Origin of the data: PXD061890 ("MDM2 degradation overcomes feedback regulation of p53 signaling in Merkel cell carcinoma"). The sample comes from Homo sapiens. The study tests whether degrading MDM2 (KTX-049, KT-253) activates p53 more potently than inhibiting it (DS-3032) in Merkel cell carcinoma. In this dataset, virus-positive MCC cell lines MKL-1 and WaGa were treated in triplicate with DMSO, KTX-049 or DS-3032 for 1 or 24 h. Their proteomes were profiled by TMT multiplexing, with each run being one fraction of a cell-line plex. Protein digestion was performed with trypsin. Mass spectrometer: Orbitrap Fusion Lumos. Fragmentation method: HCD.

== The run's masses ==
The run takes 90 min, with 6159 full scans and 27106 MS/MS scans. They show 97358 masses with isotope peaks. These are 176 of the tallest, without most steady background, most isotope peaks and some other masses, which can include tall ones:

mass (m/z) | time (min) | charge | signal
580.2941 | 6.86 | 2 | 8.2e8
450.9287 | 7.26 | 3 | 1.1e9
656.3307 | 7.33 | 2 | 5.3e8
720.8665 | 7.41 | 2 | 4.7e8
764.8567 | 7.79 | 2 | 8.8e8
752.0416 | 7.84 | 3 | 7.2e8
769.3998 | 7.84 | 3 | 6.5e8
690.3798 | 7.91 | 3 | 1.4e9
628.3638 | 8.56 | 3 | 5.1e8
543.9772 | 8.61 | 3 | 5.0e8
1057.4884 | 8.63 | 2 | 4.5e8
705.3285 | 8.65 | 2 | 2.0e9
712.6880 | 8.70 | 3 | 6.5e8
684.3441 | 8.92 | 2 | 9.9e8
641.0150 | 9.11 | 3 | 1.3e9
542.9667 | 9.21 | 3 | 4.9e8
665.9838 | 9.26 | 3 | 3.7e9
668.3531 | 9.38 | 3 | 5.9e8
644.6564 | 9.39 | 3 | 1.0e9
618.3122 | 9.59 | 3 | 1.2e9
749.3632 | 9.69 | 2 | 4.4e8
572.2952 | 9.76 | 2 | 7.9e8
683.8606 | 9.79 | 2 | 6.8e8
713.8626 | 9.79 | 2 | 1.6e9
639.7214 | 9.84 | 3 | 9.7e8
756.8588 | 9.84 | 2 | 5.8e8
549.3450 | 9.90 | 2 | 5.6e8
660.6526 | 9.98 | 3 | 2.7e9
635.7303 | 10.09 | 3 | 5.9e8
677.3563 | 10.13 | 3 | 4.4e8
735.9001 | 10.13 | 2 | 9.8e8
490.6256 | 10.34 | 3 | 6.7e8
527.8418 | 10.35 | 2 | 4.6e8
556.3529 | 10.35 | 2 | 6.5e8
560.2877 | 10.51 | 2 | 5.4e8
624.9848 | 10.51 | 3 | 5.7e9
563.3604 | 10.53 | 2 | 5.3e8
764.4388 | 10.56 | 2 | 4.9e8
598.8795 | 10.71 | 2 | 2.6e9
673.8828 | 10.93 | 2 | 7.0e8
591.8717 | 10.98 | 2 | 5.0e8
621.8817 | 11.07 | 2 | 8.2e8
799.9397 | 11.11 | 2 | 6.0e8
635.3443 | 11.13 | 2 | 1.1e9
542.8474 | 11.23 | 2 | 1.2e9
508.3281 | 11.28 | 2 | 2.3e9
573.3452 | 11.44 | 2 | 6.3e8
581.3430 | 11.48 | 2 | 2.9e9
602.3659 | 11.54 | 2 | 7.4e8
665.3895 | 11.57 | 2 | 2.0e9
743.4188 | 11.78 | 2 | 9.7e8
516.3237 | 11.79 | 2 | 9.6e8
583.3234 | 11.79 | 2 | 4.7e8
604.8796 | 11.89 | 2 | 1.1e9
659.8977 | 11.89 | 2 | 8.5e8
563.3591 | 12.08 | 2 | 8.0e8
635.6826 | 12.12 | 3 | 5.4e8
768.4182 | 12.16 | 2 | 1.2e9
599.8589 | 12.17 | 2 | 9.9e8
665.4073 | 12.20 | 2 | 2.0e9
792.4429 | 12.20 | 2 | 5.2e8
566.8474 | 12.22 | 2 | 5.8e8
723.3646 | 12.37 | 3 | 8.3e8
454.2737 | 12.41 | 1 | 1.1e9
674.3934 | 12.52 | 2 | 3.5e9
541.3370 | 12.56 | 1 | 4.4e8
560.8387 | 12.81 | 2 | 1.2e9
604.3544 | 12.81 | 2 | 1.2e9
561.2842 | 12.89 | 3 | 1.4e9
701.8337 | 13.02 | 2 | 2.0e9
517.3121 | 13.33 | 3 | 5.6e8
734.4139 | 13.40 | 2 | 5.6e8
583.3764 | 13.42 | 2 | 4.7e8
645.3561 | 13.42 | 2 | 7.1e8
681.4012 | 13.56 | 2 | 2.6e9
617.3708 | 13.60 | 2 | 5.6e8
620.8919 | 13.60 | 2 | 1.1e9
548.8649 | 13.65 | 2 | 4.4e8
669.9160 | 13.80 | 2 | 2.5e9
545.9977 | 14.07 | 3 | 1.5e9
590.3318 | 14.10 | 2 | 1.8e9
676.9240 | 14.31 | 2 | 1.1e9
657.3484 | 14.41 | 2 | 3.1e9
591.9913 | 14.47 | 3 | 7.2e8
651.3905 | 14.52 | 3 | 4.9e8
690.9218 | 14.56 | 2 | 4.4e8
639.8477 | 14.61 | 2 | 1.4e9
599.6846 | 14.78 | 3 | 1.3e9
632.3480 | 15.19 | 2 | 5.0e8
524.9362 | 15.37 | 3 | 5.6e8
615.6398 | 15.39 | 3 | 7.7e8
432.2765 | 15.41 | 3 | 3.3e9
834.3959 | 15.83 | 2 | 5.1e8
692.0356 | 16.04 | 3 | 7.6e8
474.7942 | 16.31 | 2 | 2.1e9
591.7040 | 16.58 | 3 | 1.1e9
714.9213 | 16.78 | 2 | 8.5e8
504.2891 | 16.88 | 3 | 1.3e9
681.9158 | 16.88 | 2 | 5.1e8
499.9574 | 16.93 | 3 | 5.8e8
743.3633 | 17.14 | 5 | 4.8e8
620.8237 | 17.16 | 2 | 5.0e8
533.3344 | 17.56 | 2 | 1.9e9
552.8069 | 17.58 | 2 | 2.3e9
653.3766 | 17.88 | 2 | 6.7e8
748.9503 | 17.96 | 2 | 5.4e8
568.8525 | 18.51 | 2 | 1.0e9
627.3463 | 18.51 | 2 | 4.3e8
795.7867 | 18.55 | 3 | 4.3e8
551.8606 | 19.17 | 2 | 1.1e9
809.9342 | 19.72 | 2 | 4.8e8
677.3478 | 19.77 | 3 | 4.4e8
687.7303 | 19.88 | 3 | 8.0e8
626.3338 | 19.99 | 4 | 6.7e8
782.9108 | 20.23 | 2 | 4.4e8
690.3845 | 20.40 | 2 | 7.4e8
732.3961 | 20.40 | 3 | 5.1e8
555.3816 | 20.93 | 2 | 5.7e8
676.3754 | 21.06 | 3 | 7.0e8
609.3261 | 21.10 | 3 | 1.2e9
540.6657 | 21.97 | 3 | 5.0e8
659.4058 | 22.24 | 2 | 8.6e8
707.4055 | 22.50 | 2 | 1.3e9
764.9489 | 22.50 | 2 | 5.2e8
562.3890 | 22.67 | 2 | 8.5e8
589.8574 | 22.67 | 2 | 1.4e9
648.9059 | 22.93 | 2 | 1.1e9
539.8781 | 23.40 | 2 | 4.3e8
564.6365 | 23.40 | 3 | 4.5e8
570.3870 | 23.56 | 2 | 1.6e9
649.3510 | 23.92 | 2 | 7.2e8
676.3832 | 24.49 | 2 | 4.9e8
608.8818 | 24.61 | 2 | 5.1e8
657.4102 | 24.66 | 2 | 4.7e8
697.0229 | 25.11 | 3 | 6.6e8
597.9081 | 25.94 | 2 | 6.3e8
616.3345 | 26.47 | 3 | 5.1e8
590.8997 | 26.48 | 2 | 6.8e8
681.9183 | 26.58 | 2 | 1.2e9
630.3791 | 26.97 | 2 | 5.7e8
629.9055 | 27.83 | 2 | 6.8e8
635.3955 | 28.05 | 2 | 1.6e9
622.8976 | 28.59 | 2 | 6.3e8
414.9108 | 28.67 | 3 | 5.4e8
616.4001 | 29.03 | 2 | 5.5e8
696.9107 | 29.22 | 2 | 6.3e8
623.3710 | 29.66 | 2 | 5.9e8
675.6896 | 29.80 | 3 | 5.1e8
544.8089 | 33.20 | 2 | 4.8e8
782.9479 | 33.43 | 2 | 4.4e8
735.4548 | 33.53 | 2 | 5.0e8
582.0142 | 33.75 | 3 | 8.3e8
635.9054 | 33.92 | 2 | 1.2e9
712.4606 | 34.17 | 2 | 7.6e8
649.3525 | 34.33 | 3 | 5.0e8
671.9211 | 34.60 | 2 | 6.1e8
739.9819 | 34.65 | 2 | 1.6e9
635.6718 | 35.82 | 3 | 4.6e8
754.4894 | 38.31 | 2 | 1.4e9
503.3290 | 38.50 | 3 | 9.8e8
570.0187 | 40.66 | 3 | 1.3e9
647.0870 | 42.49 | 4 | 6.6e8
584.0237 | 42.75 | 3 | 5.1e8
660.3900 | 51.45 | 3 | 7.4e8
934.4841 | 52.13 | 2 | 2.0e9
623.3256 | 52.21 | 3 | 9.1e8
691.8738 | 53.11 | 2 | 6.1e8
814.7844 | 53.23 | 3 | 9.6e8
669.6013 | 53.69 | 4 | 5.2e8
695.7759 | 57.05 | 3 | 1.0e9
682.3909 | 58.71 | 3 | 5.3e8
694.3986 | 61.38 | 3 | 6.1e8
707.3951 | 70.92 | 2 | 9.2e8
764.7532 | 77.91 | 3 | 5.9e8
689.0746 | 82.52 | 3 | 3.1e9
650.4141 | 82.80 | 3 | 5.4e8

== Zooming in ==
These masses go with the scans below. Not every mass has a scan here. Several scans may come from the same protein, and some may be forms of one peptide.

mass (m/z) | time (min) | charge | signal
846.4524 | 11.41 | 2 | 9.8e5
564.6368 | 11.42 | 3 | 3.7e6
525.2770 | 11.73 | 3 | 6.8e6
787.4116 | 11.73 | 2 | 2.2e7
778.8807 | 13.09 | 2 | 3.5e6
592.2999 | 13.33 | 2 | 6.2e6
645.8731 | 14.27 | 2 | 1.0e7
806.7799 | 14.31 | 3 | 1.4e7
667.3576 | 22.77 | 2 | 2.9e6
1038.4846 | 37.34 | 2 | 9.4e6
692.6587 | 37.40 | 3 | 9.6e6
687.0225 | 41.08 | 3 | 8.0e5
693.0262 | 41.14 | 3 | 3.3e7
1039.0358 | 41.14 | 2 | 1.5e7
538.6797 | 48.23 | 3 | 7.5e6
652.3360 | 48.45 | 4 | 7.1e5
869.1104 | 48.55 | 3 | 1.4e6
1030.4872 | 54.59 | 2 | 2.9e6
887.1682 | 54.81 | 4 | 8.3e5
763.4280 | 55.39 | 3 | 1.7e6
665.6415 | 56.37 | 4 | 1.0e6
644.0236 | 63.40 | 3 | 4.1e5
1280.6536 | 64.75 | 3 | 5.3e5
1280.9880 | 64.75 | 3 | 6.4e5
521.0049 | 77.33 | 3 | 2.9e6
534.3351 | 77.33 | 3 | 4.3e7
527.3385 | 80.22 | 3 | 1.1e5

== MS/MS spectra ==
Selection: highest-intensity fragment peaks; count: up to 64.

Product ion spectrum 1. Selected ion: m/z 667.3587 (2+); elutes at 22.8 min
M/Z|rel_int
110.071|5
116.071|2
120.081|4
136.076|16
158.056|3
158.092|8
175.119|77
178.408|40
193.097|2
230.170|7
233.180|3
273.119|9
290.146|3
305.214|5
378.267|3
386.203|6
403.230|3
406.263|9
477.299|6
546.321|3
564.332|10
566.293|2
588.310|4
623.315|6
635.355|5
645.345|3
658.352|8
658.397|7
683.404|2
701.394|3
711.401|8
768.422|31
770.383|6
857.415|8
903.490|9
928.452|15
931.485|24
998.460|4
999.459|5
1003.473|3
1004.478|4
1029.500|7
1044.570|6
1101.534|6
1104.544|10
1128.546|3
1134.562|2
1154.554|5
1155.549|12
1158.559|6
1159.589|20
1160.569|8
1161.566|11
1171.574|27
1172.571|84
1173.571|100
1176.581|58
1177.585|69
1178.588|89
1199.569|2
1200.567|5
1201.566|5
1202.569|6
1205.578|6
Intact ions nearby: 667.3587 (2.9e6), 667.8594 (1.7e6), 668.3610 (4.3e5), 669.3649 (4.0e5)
Shortlist:
* (+304.21)-TASFGYLDR	99%
Assignments:
  175.119 y(1)+
  290.146 y(2)+
  403.230 y(3)+
  566.293 y(4)+
  623.315 y(5)+
  770.383 y(6)+
  857.415 y(7)+
  928.452 y(8)+
  406.263 b(1)+
  477.299 b(2)+
  564.332 b(3)+
  711.401 b(4)+
  768.422 b(5)+
  931.485 b(6)+
  1044.570 b(7)+
  1159.589 b(8)+
  158.092 y(1)-NH3+
  273.119 y(2)-NH3+
  386.203 y(3)-NH3+
  546.321 b(3)-H2O+
  378.267 a(1)+
  683.404 a(4)+
  903.490 a(6)+
  658.352 precursor-H2O++
  120.081 Imm-F
  136.076 Imm-Y
  305.214 intact tag

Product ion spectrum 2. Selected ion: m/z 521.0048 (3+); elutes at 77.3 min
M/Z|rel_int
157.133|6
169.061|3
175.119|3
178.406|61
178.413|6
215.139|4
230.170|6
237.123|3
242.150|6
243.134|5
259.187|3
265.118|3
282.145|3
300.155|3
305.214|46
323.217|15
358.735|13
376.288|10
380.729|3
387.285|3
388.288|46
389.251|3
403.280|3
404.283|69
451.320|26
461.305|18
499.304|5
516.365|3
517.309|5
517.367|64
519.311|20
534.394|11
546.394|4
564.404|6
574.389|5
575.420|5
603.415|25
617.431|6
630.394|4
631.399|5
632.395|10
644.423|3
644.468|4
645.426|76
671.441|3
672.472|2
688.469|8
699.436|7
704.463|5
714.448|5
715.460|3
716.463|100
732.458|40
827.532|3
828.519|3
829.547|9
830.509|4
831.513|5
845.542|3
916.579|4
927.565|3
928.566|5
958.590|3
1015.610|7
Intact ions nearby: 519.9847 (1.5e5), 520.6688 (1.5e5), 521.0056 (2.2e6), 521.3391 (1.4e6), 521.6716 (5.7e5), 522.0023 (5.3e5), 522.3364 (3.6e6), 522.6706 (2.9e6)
Shortlist: none found

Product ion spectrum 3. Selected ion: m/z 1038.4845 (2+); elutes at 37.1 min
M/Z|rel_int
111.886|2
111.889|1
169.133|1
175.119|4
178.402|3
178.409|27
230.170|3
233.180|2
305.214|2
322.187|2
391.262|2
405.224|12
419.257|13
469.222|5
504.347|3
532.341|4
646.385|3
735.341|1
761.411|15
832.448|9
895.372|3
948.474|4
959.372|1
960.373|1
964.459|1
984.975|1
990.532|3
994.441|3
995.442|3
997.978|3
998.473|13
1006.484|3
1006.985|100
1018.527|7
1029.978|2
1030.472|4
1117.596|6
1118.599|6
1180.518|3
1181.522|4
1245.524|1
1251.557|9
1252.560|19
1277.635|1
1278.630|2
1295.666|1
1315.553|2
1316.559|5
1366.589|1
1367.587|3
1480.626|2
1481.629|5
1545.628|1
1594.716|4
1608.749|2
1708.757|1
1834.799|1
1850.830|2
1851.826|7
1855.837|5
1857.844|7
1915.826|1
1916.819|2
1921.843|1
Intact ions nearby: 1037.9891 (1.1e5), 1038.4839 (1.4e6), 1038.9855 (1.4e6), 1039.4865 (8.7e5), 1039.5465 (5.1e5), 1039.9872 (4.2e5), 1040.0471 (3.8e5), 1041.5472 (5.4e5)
Shortlist:
* (+304.21)-NINDAWVC(+57.02)TNDM(+15.99)FR	99%
Assignments:
  175.119 y(1)+
  322.187 y(2)+
  469.222 y(3)+
  959.372 y(7)+
  1315.553 y(10)+
  419.257 b(1)+
  532.341 b(2)+
  646.385 b(3)+
  761.411 b(4)+
  832.448 b(5)+
  1018.527 b(6)+
  1117.596 b(7)+
  1277.635 b(8)+
  405.224 y(3)-CH4SO+
  735.341 y(6)-CH4SO+
  895.372 y(7)-CH4SO+
  994.441 y(8)-CH4SO+
  1180.518 y(9)-CH4SO+
  1251.557 y(10)-CH4SO+
  1366.589 y(11)-CH4SO+
  1480.626 y(12)-CH4SO+
  391.262 a(1)+
  504.347 a(2)+
  990.532 a(6)+
  1006.484 precursor-CH4SO++
  1029.978 precursor-NH3++
  305.214 intact tag
  960.373 y(7)+ iso1
  1030.472 precursor-NH3++ iso1
  1118.599 b(7)+ iso1
  1278.630 b(8)+ iso1

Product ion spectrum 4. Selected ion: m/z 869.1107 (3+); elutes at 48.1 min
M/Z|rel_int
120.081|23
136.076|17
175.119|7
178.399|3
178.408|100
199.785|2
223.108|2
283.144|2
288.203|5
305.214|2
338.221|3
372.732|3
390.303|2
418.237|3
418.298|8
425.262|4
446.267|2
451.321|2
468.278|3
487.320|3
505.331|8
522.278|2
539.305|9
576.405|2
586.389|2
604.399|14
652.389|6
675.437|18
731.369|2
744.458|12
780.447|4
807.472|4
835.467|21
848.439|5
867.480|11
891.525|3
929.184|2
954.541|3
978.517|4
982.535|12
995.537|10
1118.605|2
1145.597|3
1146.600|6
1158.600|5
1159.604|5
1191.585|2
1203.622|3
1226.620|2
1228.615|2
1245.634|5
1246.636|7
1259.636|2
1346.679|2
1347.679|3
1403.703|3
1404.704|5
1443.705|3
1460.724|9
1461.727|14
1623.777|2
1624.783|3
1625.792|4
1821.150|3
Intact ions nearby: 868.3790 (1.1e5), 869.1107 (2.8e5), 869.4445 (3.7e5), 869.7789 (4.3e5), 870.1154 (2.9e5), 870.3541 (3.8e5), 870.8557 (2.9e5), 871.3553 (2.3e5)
Shortlist:
* (+304.21)-LSVAC(+57.02)FYGGTSYQSQINHIR	99%
Assignments:
  175.119 y(1)+
  288.203 y(2)+
  425.262 y(3)+
  539.305 y(4)+
  652.389 y(5)+
  780.447 y(6)+
  867.480 y(7)+
  995.537 y(8)+
  1158.600 y(9)+
  1245.634 y(10)+
  1346.679 y(11)+
  1403.703 y(12)+
  1460.724 y(13)+
  1623.777 y(14)+
  418.298 b(1)+
  505.331 b(2)+
  604.399 b(3)+
  675.437 b(4)+
  835.467 b(5)+
  982.535 b(6)+
  1145.597 b(7)+
  1259.636 b(9)+
  522.278 y(4)-NH3+
  978.517 y(8)-NH3+
  1228.615 y(10)-NH3+
  1443.705 y(13)-NH3+
  487.320 b(2)-H2O+
  586.389 b(3)-H2O+
  390.303 a(1)+
  576.405 a(3)+
  807.472 a(5)+
  954.541 a(6)+
  120.081 Imm-F
  136.076 Imm-Y
  305.214 intact tag
  1159.604 y(9)+ iso1
  1246.636 y(10)+ iso1
  1347.679 y(11)+ iso1
  1404.704 y(12)+ iso1
  1461.727 y(13)+ iso1
  1624.783 y(14)+ iso1
  1625.792 y(14)+ iso2

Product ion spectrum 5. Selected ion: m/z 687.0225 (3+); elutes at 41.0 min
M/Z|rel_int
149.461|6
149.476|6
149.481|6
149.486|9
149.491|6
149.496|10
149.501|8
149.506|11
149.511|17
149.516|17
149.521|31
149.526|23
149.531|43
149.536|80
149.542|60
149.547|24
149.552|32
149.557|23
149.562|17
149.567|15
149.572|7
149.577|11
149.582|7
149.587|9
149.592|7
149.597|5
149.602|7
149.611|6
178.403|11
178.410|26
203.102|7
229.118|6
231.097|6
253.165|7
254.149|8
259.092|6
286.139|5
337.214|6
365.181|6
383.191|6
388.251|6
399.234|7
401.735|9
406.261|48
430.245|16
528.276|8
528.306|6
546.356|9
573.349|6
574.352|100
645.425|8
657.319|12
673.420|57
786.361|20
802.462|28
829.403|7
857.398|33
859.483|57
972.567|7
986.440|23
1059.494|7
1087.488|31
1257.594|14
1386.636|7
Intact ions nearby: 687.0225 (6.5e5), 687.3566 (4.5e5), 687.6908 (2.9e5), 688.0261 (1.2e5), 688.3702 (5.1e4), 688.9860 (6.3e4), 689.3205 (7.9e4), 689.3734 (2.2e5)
Shortlist:
* (+304.21)-TPAVEGLTEAEEEE(-18.01)LR	50%
* (+304.21)-TPAVEGLTEAEEE(-18.01)ELR	15%
* something else	35%
Positional isomers that this scan does not fully resolve.
Assignments (first sequence):
  399.234 y(3)+
  528.276 y(4)+
  657.319 y(5)+
  786.361 y(6)+
  857.398 y(7)+
  986.440 y(8)+
  1087.488 y(9)+
  1257.594 y(11)+
  1386.636 y(12)+
  406.261 b(1)+
  574.352 b(3)+
  673.420 b(4)+
  802.462 b(5)+
  859.483 b(6)+
  972.567 b(7)+
  546.356 a(3)+
  645.425 a(4)+
  203.102 internal TE-CO
  229.118 internal VE
  231.097 internal TE
  259.092 internal EE
  286.139 internal VEG

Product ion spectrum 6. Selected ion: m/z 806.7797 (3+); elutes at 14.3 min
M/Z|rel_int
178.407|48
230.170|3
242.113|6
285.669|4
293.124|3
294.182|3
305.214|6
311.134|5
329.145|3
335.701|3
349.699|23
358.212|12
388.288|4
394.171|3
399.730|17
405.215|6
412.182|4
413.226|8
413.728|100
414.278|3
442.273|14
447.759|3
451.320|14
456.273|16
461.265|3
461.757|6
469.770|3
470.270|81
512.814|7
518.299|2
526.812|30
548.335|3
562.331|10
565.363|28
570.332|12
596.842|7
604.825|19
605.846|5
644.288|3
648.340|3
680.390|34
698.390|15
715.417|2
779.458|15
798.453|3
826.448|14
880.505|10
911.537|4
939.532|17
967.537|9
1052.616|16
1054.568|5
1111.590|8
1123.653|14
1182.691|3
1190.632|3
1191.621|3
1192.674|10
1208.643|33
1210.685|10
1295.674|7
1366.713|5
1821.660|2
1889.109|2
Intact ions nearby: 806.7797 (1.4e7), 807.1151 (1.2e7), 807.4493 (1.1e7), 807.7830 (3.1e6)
Shortlist:
* (+304.21)-HQQQLLASPGSSTVDNK(+304.21)	99%
Assignments:
  451.320 y(1)+
  565.363 y(2)+
  680.390 y(3)+
  779.458 y(4)+
  880.505 y(5)+
  967.537 y(6)+
  1054.568 y(7)+
  1111.590 y(8)+
  1208.643 y(9)+
  604.825 y(9)++
  1295.674 y(10)+
  648.340 y(10)++
  1366.713 y(11)+
  442.273 b(1)+
  570.332 b(2)+
  285.669 b(2)++
  698.390 b(3)+
  349.699 b(3)++
  826.448 b(4)+
  413.728 b(4)++
  939.532 b(5)+
  470.270 b(5)++
  1052.616 b(6)+
  526.812 b(6)++
  1123.653 b(7)+
  562.331 b(7)++
  1210.685 b(8)+
  605.846 b(8)++
  548.335 y(2)-NH3+
  1190.632 y(9)-H2O+
  1191.621 y(9)-NH3+
  405.215 b(4)-NH3++
  461.265 b(5)-H2O++
  461.757 b(5)-NH3++
  518.299 b(6)-NH3++
  1192.674 b(8)-H2O+
  596.842 b(8)-H2O++
  414.278 a(1)+
  798.453 a(4)+
  911.537 a(5)+
  1182.691 a(8)+
  242.113 internal SPG
  329.145 internal VDN
  305.214 intact tag

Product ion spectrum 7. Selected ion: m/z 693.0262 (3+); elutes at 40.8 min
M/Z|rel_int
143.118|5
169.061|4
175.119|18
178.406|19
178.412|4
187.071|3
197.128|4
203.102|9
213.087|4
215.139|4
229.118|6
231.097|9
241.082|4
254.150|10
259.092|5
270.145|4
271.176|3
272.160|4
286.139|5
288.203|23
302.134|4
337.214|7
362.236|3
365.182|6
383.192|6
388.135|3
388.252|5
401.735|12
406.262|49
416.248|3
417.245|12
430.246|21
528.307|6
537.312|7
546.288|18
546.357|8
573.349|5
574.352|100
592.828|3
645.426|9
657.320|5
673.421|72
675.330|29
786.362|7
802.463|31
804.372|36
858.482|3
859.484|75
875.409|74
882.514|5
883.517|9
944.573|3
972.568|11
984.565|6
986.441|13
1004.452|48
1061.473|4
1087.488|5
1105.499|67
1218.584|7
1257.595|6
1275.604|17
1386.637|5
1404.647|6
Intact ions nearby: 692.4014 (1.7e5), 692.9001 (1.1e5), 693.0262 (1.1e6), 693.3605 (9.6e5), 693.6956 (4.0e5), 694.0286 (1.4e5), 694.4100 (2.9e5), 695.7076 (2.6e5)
Shortlist:
* (+304.21)-TPAVEGLTEAEEEELR	99%
Assignments:
  175.119 y(1)+
  288.203 y(2)+
  417.245 y(3)+
  546.288 y(4)+
  675.330 y(5)+
  804.372 y(6)+
  875.409 y(7)+
  1004.452 y(8)+
  1105.499 y(9)+
  1218.584 y(10)+
  1275.604 y(11)+
  1404.647 y(12)+
  406.262 b(1)+
  574.352 b(3)+
  673.421 b(4)+
  802.463 b(5)+
  859.484 b(6)+
  972.568 b(7)+
  271.176 y(2)-NH3+
  657.320 y(5)-H2O+
  786.362 y(6)-H2O+
  986.441 y(8)-H2O+
  1087.488 y(9)-H2O+
  1257.595 y(11)-H2O+
  1386.637 y(12)-H2O+
  546.357 a(3)+
  645.426 a(4)+
  944.573 a(7)+
  169.061 internal EG-H2O
  187.071 internal EG
  197.128 internal LT-H2O
  203.102 internal TE-CO
  213.087 internal TE-H2O
  215.139 internal LT
  229.118 internal VE
  231.097 internal TE
  241.082 internal EE-H2O
  254.150 internal GLT-H2O
  259.092 internal EE
  272.160 internal GLT
  286.139 internal VEG
  302.134 internal TEA
  388.135 internal EEE

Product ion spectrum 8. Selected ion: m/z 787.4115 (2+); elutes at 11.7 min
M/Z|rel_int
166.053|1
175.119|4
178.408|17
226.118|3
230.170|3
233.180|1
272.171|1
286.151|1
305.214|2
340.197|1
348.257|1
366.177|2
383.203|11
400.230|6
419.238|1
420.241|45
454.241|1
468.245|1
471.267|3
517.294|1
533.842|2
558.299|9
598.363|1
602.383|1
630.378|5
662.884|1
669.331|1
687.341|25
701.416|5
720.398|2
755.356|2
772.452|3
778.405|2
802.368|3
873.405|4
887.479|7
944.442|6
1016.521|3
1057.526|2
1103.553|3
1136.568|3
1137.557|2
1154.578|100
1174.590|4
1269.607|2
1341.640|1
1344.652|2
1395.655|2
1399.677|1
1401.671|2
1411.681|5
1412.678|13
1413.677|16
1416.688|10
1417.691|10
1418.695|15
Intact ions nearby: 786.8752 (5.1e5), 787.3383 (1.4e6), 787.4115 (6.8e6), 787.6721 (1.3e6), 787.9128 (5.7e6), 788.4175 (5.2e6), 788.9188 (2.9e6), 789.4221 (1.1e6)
Shortlist:
* (+304.21)-DPLAADESAPQR	99%
Assignments:
  175.119 y(1)+
  400.230 y(3)+
  471.267 y(4)+
  558.299 y(5)+
  687.341 y(6)+
  802.368 y(7)+
  873.405 y(8)+
  944.442 y(9)+
  1057.526 y(10)+
  1154.578 y(11)+
  420.241 b(1)+
  517.294 b(2)+
  630.378 b(3)+
  701.416 b(4)+
  772.452 b(5)+
  887.479 b(6)+
  1016.521 b(7)+
  1103.553 b(8)+
  1174.590 b(9)+
  286.151 y(2)-NH3+
  383.203 y(3)-NH3+
  454.241 y(4)-NH3+
  669.331 y(6)-H2O+
  1136.568 y(11)-H2O+
  1137.557 y(11)-NH3+
  602.383 a(3)+
  778.405 precursor-H2O++
  226.118 internal PQ
  468.245 internal PLAAD
  305.214 intact tag

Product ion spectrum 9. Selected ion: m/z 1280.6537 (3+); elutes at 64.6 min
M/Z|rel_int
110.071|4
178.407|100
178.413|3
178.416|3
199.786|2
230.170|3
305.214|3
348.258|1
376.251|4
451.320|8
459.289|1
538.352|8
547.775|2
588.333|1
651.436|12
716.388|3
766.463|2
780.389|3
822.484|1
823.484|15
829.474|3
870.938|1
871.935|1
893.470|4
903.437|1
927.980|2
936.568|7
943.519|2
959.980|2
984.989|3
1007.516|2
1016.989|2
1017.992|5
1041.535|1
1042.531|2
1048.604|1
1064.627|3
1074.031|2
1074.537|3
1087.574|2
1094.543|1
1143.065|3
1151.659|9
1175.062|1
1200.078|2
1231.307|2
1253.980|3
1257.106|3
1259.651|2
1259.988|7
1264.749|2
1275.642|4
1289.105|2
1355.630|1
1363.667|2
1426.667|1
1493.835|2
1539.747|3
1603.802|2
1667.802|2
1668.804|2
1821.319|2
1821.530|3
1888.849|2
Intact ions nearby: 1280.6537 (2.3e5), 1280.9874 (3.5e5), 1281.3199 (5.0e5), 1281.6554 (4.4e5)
Shortlist:
* (+304.21)-AM(+15.99)EQINSC(+57.02)TALQHLDLSDNNISQIGDLSK(+304.21)	99%
Assignments:
  451.320 y(1)+
  538.352 y(2)+
  651.436 y(3)+
  766.463 y(4)+
  823.484 y(5)+
  936.568 y(6)+
  1064.627 y(7)+
  1151.659 y(8)+
  1264.749 y(9)+
  376.251 b(1)+
  780.389 b(4)+
  893.470 b(5)+
  1007.516 b(6)+
  1094.543 b(7)+
  1355.630 b(9)+
  1426.667 b(10)+
  1539.747 b(11)+
  1667.802 b(12)+
  1016.989 b(15)++
  459.289 b(2)-CH4SO+
  588.333 b(3)-CH4SO+
  716.388 b(4)-CH4SO+
  829.474 b(5)-CH4SO+
  943.519 b(6)-CH4SO+
  1603.802 b(12)-CH4SO+
  348.258 a(1)+
  110.071 Imm-H
  305.214 intact tag
  1668.804 b(12)+ iso1

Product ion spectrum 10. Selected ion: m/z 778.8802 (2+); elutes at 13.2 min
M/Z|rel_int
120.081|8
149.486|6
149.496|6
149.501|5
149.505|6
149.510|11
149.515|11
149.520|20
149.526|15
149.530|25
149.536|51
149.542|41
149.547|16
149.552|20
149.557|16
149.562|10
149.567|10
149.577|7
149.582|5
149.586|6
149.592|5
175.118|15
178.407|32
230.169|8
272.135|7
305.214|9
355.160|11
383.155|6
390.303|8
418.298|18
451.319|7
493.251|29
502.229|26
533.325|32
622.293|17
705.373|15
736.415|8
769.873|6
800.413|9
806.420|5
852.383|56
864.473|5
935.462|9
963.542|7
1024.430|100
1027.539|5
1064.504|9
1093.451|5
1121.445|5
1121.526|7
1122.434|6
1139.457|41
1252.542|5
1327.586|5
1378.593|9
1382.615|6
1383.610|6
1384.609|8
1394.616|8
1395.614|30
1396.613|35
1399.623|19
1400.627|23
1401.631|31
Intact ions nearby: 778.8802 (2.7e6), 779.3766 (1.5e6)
Shortlist:
* (+304.21)-LN(+0.98)GDTEEGFNR	99%
Assignments:
  175.118 y(1)+
  493.251 y(4)+
  622.293 y(5)+
  852.383 y(7)+
  1024.430 y(9)+
  1139.457 y(10)+
  418.298 b(1)+
  533.325 b(2)+
  705.373 b(4)+
  806.420 b(5)+
  935.462 b(6)+
  1064.504 b(7)+
  1121.526 b(8)+
  272.135 y(2)-NH3+
  1121.445 y(10)-H2O+
  1122.434 y(10)-NH3+
  390.303 a(1)+
  769.873 precursor-H2O++
  120.081 Imm-F
  305.214 intact tag

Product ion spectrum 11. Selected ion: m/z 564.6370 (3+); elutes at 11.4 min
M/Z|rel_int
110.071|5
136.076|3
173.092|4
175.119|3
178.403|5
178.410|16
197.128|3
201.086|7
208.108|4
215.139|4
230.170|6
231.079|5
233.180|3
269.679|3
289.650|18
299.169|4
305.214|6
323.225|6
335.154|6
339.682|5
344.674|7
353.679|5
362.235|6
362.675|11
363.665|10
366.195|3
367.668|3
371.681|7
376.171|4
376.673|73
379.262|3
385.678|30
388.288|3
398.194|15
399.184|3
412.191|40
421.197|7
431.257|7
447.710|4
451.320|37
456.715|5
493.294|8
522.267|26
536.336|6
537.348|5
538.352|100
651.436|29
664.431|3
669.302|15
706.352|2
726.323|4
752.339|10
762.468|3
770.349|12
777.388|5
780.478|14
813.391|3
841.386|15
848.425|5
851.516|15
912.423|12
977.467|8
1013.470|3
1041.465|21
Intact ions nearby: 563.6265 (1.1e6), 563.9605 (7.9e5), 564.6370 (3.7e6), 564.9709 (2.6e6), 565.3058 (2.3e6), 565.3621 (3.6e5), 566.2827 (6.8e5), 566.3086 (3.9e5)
Shortlist:
* (+304.21)-GC(+57.02)M(+15.99)TAAEISK(+304.21)	99%
Assignments:
  451.320 y(1)+
  538.352 y(2)+
  269.679 y(2)++
  651.436 y(3)+
  780.478 y(4)+
  851.516 y(5)+
  362.235 b(1)+
  522.267 b(2)+
  669.302 b(3)+
  770.349 b(4)+
  841.386 b(5)+
  912.423 b(6)+
  1041.465 b(7)+
  762.468 y(4)-H2O+
  706.352 b(4)-CH4SO+
  752.339 b(4)-H2O+
  777.388 b(5)-CH4SO+
  848.425 b(6)-CH4SO+
  977.467 b(7)-CH4SO+
  813.391 a(5)+
  1013.470 a(7)+
  173.092 internal TA
  201.086 internal AE
  305.214 intact tag

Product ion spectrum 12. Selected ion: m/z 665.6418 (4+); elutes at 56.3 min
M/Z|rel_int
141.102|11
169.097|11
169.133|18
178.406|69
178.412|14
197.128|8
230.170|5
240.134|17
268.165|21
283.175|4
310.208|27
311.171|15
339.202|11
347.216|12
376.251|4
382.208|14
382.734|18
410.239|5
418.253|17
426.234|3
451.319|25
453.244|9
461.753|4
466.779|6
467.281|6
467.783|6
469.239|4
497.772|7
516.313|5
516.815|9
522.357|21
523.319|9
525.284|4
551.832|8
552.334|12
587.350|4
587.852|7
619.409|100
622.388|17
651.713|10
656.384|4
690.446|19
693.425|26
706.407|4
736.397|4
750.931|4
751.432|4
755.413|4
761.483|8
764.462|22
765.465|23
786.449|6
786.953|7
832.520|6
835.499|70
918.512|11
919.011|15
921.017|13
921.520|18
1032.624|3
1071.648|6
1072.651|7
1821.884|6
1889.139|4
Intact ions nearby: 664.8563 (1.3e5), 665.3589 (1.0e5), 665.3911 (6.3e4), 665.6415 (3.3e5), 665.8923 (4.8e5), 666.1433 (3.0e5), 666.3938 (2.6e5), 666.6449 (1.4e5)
Shortlist:
* (+304.21)-AFVAAAPVAAATTAAPAAAAAPAK(+304.21)	99%
Assignments:
  451.319 y(1)+
  522.357 y(2)+
  619.409 y(3)+
  310.208 y(3)++
  690.446 y(4)+
  761.483 y(5)+
  832.520 y(6)+
  1071.648 y(9)+
  376.251 b(1)+
  523.319 b(2)+
  622.388 b(3)+
  693.425 b(4)+
  764.462 b(5)+
  835.499 b(6)+
  141.102 internal AP-CO
  169.097 internal AP
  169.133 internal PV-CO
  197.128 internal PV
  240.134 internal AAP
  268.165 internal APV
  311.171 internal AAAP
  339.202 internal AAPV
  382.208 internal PAAAA
  410.239 internal PVAAA
  453.244 internal PAAAAA
  1072.651 y(9)+ iso1

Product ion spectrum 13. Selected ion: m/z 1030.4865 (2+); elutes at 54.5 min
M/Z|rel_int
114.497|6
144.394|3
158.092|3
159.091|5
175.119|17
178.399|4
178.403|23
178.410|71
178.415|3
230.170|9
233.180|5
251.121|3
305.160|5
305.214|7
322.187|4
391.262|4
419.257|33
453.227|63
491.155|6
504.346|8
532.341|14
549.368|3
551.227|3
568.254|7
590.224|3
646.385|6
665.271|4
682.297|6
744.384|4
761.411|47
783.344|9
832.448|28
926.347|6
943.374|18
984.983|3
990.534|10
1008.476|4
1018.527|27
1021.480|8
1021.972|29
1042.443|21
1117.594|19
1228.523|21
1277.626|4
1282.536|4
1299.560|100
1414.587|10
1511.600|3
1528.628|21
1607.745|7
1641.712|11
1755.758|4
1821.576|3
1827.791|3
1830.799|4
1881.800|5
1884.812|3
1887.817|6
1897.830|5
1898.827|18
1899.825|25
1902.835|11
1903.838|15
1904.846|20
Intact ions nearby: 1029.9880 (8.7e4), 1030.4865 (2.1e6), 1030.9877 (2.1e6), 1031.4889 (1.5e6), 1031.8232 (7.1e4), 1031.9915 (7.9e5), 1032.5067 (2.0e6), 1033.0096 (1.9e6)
Compared with scan 3, this peptide measures about 16.00 Da lighter. Recurring here: that scan's b(3)+, b(4)+, b(5)+, b(6)+, b(7)+, b(8)+, y(1)+ and y(2)+. Shifted by that mass: that scan's y(3)+ to 453.227, y(7)+ to 943.374, y(10)+ to 1299.560.
Shortlist:
* (+304.21)-NINDAWVC(+57.02)TNDMFR	99%
Assignments:
  175.119 y(1)+
  322.187 y(2)+
  453.227 y(3)+
  568.254 y(4)+
  682.297 y(5)+
  783.344 y(6)+
  943.374 y(7)+
  1042.443 y(8)+
  1228.523 y(9)+
  1299.560 y(10)+
  1414.587 y(11)+
  1528.628 y(12)+
  1641.712 y(13)+
  419.257 b(1)+
  532.341 b(2)+
  646.385 b(3)+
  761.411 b(4)+
  832.448 b(5)+
  1018.527 b(6)+
  1117.594 b(7)+
  1277.626 b(8)+
  1607.745 b(11)+
  158.092 y(1)-NH3+
  305.160 y(2)-NH3+
  551.227 y(4)-NH3+
  665.271 y(5)-NH3+
  926.347 y(7)-NH3+
  1282.536 y(10)-NH3+
  1511.600 y(12)-NH3+
  744.384 b(4)-NH3+
  391.262 a(1)+
  504.346 a(2)+
  990.534 a(6)+
  1021.480 precursor-H2O++
  1021.972 precursor-NH3++
  491.155 internal C(+57.02)TND
  159.091 Imm-W
  305.214 intact tag

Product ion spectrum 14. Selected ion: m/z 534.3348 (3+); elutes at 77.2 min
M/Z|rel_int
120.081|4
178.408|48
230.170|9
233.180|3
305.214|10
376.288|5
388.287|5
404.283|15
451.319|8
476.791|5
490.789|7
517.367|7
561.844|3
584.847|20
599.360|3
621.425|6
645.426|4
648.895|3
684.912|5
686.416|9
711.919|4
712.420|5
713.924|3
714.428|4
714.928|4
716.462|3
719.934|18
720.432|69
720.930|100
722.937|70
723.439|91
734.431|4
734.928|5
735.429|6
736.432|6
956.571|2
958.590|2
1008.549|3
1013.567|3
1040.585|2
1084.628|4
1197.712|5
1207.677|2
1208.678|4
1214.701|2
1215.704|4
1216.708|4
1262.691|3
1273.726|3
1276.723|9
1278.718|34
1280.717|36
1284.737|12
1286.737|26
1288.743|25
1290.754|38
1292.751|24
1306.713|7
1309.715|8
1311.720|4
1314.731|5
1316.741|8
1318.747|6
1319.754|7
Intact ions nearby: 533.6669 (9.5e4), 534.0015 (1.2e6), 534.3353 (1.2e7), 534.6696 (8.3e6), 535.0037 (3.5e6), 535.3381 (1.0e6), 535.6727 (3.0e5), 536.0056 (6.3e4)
Shortlist:
* (+304.21)-VLQALEGLK(+304.21) plus a sodium ion in place of a proton (+21.982 Da), site not determined	40%
* something else	60%
Assignments:
  451.319 y(1)+
  621.425 y(3)+
  956.571 y(6)+
  1084.628 y(7)+
  1197.712 y(8)+
  599.360 y(8)++
  404.283 b(1)+
  517.367 b(2)+
  645.426 b(3)+
  716.462 b(4)+
  376.288 a(1)+
  305.214 intact tag

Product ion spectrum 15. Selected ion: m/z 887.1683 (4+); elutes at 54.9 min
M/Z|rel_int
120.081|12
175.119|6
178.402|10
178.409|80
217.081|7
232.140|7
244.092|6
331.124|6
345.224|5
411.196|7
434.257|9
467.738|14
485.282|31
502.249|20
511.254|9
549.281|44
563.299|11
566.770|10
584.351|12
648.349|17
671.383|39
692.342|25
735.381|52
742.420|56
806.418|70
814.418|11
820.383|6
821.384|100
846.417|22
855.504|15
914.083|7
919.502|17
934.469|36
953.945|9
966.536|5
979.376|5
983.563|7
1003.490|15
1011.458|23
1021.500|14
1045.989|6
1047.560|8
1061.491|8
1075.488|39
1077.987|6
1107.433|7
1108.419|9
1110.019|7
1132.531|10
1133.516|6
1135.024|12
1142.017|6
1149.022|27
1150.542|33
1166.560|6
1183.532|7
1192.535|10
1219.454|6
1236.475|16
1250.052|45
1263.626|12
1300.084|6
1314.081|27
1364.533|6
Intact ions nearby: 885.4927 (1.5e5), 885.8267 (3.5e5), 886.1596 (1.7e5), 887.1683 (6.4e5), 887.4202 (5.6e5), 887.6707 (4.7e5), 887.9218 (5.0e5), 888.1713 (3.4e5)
Shortlist:
* (+304.21)-EEEEISELQEDDRDQFSDQLASVGM(+15.99)LGR	99%
Assignments:
  175.119 y(1)+
  232.140 y(2)+
  345.224 y(3)+
  549.281 y(5)+
  648.349 y(6)+
  735.381 y(7)+
  806.418 y(8)+
  919.502 y(9)+
  1047.560 y(10)+
  820.383 y(15)++
  1077.987 y(19)++
  1142.017 y(20)++
  434.257 b(1)+
  563.299 b(2)+
  692.342 b(3)+
  821.384 b(4)+
  934.469 b(5)+
  1021.500 b(6)+
  1150.542 b(7)+
  1263.626 b(8)+
  953.945 b(13)++
  1011.458 b(14)++
  1075.488 b(15)++
  1149.022 b(16)++
  1192.535 b(17)++
  1250.052 b(18)++
  1314.081 b(19)++
  485.282 y(5)-CH4SO+
  584.351 y(6)-CH4SO+
  671.383 y(7)-CH4SO+
  742.420 y(8)-CH4SO+
  855.504 y(9)-CH4SO+
  983.563 y(10)-CH4SO+
  1045.989 y(19)-CH4SO++
  1110.019 y(20)-CH4SO++
  1003.490 b(6)-H2O+
  1132.531 b(7)-H2O+
  1183.532 b(17)-H2O++
  217.081 internal SE
  244.092 internal DQ
  331.124 internal SDQ
  120.081 Imm-F

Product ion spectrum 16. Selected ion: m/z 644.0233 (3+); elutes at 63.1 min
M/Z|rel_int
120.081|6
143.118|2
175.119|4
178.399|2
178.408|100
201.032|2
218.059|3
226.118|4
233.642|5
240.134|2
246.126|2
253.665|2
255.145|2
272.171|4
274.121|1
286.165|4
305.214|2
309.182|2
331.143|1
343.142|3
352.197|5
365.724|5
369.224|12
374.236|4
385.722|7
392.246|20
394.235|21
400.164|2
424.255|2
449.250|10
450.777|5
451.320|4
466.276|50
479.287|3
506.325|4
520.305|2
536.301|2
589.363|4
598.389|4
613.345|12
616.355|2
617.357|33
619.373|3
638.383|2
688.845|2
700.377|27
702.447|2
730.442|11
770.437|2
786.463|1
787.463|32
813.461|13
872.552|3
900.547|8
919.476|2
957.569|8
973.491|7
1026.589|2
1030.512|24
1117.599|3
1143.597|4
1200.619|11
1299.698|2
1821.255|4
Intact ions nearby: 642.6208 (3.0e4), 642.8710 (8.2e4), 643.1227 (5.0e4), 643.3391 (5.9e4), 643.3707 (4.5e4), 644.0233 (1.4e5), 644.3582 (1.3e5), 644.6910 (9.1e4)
Shortlist:
* (+304.21)-SPQLGLGC(+57.02)LSFPPPR	99%
Assignments:
  175.119 y(1)+
  272.171 y(2)+
  369.224 y(3)+
  466.276 y(4)+
  233.642 y(4)++
  613.345 y(5)+
  700.377 y(6)+
  813.461 y(7)+
  973.491 y(8)+
  1030.512 y(9)+
  1143.597 y(10)+
  1200.619 y(11)+
  392.246 b(1)+
  617.357 b(3)+
  730.442 b(4)+
  787.463 b(5)+
  900.547 b(6)+
  957.569 b(7)+
  1117.599 b(8)+
  255.145 y(2)-NH3+
  352.197 y(3)-NH3+
  449.250 y(4)-NH3+
  770.437 b(5)-NH3+
  1299.698 b(10)-H2O+
  589.363 a(3)+
  702.447 a(4)+
  872.552 a(6)+
  218.059 internal GC(+57.02)
  226.118 internal PQ
  246.126 internal C(+57.02)L-CO
  274.121 internal C(+57.02)L
  331.143 internal LGC(+57.02)
  120.081 Imm-F
  305.214 intact tag

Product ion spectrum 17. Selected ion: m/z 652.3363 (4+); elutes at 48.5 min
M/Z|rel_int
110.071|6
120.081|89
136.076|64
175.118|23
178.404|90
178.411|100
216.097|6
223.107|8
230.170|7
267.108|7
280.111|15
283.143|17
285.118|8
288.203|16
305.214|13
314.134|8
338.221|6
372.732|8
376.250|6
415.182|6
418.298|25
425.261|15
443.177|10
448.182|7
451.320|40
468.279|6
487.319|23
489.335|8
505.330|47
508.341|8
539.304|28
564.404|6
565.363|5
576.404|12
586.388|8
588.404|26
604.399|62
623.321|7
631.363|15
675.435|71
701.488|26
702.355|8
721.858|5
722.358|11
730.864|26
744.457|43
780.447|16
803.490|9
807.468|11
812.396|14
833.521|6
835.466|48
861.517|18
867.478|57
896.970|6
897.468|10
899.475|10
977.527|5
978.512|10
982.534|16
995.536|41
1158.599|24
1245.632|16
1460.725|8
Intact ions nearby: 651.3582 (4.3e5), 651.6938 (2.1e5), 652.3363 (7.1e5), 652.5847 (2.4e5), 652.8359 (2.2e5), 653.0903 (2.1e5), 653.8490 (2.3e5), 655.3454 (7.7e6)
Shortlist:
* (+304.21)-LSVAC(+57.02)FYGGTSYQSQINHIR isolated at M+1	99%
Assignments:
  175.118 y(1)+
  288.203 y(2)+
  425.261 y(3)+
  539.304 y(4)+
  780.447 y(6)+
  867.478 y(7)+
  995.536 y(8)+
  1158.599 y(9)+
  1245.632 y(10)+
  623.321 y(10)++
  702.355 y(12)++
  1460.725 y(13)+
  730.864 y(13)++
  812.396 y(14)++
  418.298 b(1)+
  505.330 b(2)+
  604.399 b(3)+
  675.435 b(4)+
  835.466 b(5)+
  982.534 b(6)+
  977.527 y(8)-H2O+
  978.512 y(8)-NH3+
  721.858 y(13)-H2O++
  722.358 y(13)-NH3++
  487.319 b(2)-H2O+
  586.388 b(3)-H2O+
  576.404 a(3)+
  807.468 a(5)+
  216.097 internal QS
  110.071 Imm-H
  120.081 Imm-F
  136.076 Imm-Y
  305.214 intact tag

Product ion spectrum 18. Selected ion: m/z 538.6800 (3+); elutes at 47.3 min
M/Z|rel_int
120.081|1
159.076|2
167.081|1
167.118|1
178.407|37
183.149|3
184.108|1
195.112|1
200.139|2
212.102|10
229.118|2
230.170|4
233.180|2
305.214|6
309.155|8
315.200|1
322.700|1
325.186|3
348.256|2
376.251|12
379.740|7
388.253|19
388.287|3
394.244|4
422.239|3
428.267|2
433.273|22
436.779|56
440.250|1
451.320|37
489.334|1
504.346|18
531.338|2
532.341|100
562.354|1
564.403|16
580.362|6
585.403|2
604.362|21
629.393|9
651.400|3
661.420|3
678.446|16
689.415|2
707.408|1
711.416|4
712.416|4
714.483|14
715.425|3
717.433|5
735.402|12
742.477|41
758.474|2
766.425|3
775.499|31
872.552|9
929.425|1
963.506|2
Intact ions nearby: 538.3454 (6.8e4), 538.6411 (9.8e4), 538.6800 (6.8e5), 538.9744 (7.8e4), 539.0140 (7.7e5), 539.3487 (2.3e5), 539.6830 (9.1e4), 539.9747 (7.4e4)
Shortlist:
* (+304.21)-AGVPLPPNLK(+304.21)	99%
Assignments:
  451.320 y(1)+
  564.403 y(2)+
  678.446 y(3)+
  775.499 y(4)+
  388.253 y(4)++
  872.552 y(5)+
  436.779 y(5)++
  376.251 b(1)+
  433.273 b(2)+
  532.341 b(3)+
  629.393 b(4)+
  742.477 b(5)+
  661.420 y(3)-NH3+
  758.474 y(4)-NH3+
  379.740 y(4)-NH3++
  428.267 y(5)-NH3++
  348.256 a(1)+
  504.346 a(3)+
  714.483 a(5)+
  167.118 internal PP-CO
  184.108 internal PN-CO
  195.112 internal PP
  212.102 internal PN
  309.155 internal PPN
  325.186 internal PNL
  422.239 internal LPPN
  305.214 intact tag

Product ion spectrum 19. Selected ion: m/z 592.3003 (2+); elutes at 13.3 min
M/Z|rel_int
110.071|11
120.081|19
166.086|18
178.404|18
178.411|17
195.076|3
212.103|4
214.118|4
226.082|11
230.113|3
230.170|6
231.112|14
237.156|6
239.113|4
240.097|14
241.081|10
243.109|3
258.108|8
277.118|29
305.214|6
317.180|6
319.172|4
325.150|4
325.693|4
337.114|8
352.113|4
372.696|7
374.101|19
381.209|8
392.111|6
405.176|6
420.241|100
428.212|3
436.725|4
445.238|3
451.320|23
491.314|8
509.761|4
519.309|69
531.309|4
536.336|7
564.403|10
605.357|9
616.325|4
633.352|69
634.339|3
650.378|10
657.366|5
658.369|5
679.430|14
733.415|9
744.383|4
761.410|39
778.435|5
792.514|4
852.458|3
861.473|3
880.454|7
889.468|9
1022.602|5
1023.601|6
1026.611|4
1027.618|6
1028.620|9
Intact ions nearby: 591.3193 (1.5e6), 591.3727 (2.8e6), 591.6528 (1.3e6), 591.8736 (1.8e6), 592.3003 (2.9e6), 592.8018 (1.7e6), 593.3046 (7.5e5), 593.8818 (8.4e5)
Shortlist:
* (+304.21)-DVNQQEF	99%
Assignments:
  166.086 y(1)+
  420.241 b(1)+
  519.309 b(2)+
  633.352 b(3)+
  761.410 b(4)+
  889.468 b(5)+
  277.118 y(2)-H2O+
  405.176 y(3)-H2O+
  616.325 b(3)-NH3+
  744.383 b(4)-NH3+
  491.314 a(2)+
  605.357 a(3)+
  733.415 a(4)+
  861.473 a(5)+
  214.118 internal VN
  230.113 internal QE-CO
  240.097 internal QE-H2O
  243.109 internal NQ
  258.108 internal QE
  120.081 Imm-F
  305.214 intact tag

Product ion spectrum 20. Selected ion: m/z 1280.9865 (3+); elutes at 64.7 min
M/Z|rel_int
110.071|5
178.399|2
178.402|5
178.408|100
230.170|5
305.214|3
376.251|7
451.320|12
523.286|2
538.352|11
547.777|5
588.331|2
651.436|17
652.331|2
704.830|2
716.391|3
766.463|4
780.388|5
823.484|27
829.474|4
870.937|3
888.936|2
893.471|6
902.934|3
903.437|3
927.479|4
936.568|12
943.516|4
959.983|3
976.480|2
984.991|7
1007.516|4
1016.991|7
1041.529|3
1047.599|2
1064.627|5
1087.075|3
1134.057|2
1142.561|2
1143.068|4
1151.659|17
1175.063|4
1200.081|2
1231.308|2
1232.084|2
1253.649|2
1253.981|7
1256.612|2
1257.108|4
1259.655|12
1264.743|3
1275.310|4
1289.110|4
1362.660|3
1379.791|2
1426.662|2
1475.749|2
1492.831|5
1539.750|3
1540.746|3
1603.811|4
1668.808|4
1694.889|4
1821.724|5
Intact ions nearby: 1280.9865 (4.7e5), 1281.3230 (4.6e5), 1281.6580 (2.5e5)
Shortlist:
* (+304.21)-AM(+15.99)EQINSC(+57.02)TALQHLDLSDNNISQIGDLSK(+304.21) isolated at M+1	98%
Assignments:
  451.320 y(1)+
  538.352 y(2)+
  651.436 y(3)+
  766.463 y(4)+
  823.484 y(5)+
  936.568 y(6)+
  1064.627 y(7)+
  1151.659 y(8)+
  1264.743 y(9)+
  1492.831 y(11)+
  1694.889 y(13)+
  1087.075 y(17)++
  376.251 b(1)+
  523.286 b(2)+
  652.331 b(3)+
  780.388 b(4)+
  893.471 b(5)+
  1007.516 b(6)+
  1426.662 b(10)+
  1539.750 b(11)+
  902.934 b(13)++
  1016.991 b(15)++
  1047.599 y(7)-NH3+
  588.331 b(3)-CH4SO+
  716.391 b(4)-CH4SO+
  829.474 b(5)-CH4SO+
  943.516 b(6)-CH4SO+
  1362.660 b(10)-CH4SO+
  1475.749 b(11)-CH4SO+
  1603.811 b(12)-CH4SO+
  110.071 Imm-H
  305.214 intact tag
  903.437 b(13)++ iso1
  1540.746 b(11)+ iso1

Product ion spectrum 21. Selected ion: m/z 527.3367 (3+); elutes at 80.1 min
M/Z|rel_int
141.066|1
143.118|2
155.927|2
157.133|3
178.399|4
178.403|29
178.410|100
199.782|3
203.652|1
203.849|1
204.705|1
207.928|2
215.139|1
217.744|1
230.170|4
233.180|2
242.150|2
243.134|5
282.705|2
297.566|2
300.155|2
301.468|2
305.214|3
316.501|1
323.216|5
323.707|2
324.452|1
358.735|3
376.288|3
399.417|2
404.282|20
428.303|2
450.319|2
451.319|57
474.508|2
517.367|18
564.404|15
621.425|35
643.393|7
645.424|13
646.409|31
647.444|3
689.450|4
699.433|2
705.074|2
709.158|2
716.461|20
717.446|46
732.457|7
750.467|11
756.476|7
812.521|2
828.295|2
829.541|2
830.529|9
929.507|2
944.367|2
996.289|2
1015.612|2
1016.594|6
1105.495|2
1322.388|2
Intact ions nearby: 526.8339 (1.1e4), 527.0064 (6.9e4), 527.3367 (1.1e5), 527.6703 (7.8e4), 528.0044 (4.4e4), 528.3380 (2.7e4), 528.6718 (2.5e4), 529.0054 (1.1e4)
Shortlist:
* (+304.21)-VLQ(+0.98)ALEGLK(+304.21)	80%
* something else	20%
Assignments:
  451.319 y(1)+
  564.404 y(2)+
  282.705 y(2)++
  621.425 y(3)+
  750.467 y(4)+
  404.282 b(1)+
  517.367 b(2)+
  646.409 b(3)+
  717.446 b(4)+
  830.529 b(5)+
  1016.594 b(7)+
  732.457 y(4)-H2O+
  699.433 b(4)-H2O+
  812.521 b(5)-H2O+
  376.288 a(1)+
  689.450 a(4)+
  215.139 internal LQ(+0.98)-CO
  243.134 internal LQ(+0.98)
  300.155 internal LEG
  305.214 intact tag

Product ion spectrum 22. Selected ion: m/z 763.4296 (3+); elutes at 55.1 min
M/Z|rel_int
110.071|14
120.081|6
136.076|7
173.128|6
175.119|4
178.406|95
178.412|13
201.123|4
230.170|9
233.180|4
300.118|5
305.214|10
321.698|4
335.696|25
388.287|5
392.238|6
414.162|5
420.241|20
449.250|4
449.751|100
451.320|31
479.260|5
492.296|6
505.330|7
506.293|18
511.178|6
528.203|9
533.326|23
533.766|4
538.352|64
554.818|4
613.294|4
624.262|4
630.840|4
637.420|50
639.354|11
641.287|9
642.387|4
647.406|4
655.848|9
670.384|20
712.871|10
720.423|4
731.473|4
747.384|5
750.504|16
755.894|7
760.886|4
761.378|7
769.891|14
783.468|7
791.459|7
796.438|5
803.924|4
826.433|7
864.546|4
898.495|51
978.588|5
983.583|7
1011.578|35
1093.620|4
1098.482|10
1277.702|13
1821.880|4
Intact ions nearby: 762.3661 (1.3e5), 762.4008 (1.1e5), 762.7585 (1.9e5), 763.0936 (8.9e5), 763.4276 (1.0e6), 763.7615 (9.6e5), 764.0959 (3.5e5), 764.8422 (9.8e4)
Shortlist:
* (+304.21)-DIHLDLPSN(+0.98)NNLVSK(+304.21)	98%
Assignments:
  451.320 y(1)+
  538.352 y(2)+
  637.420 y(3)+
  750.504 y(4)+
  864.546 y(5)+
  978.588 y(6)+
  1093.620 y(7)+
  1277.702 y(9)+
  639.354 y(9)++
  420.241 b(1)+
  533.326 b(2)+
  670.384 b(3)+
  335.696 b(3)++
  783.468 b(4)+
  392.238 b(4)++
  898.495 b(5)+
  449.751 b(5)++
  1011.578 b(6)+
  506.293 b(6)++
  554.818 b(7)++
  655.848 b(9)++
  712.871 b(10)++
  769.891 b(11)++
  826.433 b(12)++
  630.840 y(9)-NH3++
  760.886 b(11)-H2O++
  761.378 b(11)-NH3++
  505.330 a(2)+
  642.387 a(3)+
  983.583 a(6)+
  300.118 internal PSN(+0.98)
  414.162 internal PSN(+0.98)N
  479.260 internal IHLD
  528.203 internal PSN(+0.98)NN
  641.287 internal PSN(+0.98)NNL
  110.071 Imm-H
  305.214 intact tag

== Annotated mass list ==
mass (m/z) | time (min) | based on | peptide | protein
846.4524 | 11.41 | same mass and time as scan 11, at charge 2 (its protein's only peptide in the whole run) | (+304.21)-GC(+57.02)M(+15.99)TAAEISK(+304.21) | ARL5B (rests on one peptide)
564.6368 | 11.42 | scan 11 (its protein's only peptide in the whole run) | (+304.21)-GC(+57.02)M(+15.99)TAAEISK(+304.21) | ARL5B (rests on one peptide)
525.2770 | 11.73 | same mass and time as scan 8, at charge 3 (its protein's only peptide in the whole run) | (+304.21)-DPLAADESAPQR | LTV1 (rests on one peptide)
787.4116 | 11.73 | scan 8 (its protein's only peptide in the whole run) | (+304.21)-DPLAADESAPQR | LTV1 (rests on one peptide)
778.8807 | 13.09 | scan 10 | (+304.21)-LN(+0.98)GDTEEGFNR | DDX50
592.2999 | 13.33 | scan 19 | (+304.21)-DVNQQEF | RPS19
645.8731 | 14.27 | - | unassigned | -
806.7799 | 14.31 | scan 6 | (+304.21)-HQQQLLASPGSSTVDNK(+304.21) | XPO4
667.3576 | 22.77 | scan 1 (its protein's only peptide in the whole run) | (+304.21)-TASFGYLDR | DENND2B (rests on one peptide)
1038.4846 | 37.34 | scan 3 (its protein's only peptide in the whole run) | (+304.21)-NINDAWVC(+57.02)TNDM(+15.99)FR | NUTF2 (rests on one peptide)
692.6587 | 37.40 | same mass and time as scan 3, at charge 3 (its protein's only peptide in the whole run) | (+304.21)-NINDAWVC(+57.02)TNDM(+15.99)FR | NUTF2 (rests on one peptide)
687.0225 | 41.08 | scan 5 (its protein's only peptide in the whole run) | (+304.21)-TPAVEGLTEAEEEE(-18.01)LR (uncertain) | TPD52L2, if the peptide is right (rests on one peptide)
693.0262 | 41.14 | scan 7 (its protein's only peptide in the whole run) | (+304.21)-TPAVEGLTEAEEEELR | TPD52L2 (rests on one peptide)
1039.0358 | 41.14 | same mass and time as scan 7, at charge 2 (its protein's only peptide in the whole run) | (+304.21)-TPAVEGLTEAEEEELR | TPD52L2 (rests on one peptide)
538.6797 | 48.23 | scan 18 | (+304.21)-AGVPLPPNLK(+304.21) | SON
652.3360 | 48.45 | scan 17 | (+304.21)-LSVAC(+57.02)FYGGTSYQSQINHIR isolated at M+1 | DDX50
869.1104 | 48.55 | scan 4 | (+304.21)-LSVAC(+57.02)FYGGTSYQSQINHIR | DDX50
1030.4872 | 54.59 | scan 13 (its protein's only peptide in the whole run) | (+304.21)-NINDAWVC(+57.02)TNDMFR | NUTF2 (rests on one peptide)
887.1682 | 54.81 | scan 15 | (+304.21)-EEEEISELQEDDRDQFSDQLASVGM(+15.99)LGR | XPO4
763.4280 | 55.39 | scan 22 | (+304.21)-DIHLDLPSN(+0.98)NNLVSK(+304.21) | SON
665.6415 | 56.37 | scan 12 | (+304.21)-AFVAAAPVAAATTAAPAAAAAPAK(+304.21) | RPLP0
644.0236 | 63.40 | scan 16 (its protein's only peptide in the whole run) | (+304.21)-SPQLGLGC(+57.02)LSFPPPR | WRAP73 (rests on one peptide)
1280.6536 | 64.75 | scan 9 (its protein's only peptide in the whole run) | (+304.21)-AM(+15.99)EQINSC(+57.02)TALQHLDLSDNNISQIGDLSK(+304.21) | CEP97 (rests on one peptide)
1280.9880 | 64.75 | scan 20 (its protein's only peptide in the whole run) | (+304.21)-AM(+15.99)EQINSC(+57.02)TALQHLDLSDNNISQIGDLSK(+304.21) isolated at M+1 | CEP97 (rests on one peptide)
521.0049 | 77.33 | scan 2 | unassigned | -
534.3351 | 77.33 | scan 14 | (+304.21)-VLQALEGLK(+304.21) with a sodium ion in place of a proton (+21.982 Da); the site is not settled (only a guess) | RPS19, if the peptide is right
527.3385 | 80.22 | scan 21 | (+304.21)-VLQ(+0.98)ALEGLK(+304.21) (uncertain) | RPS19, if the peptide is right

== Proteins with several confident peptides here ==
- Scans 4, 10 and 17: 2 peptides of ATP-dependent RNA helicase DDX50 (DDX50, Q9BQ39). These scans cover residues 70-80 and 238-257 of its 737 residues.
- Scans 6 and 15: 2 peptides of Exportin-4 (XPO4, Q9C0E2). These scans cover residues 459-486 and 514-530 of its 1151 residues.
- Scans 18 and 22: 2 peptides of Protein SON (SON, P18583). These scans cover residues 1663-1677 and 2073-2082 of its 2426 residues.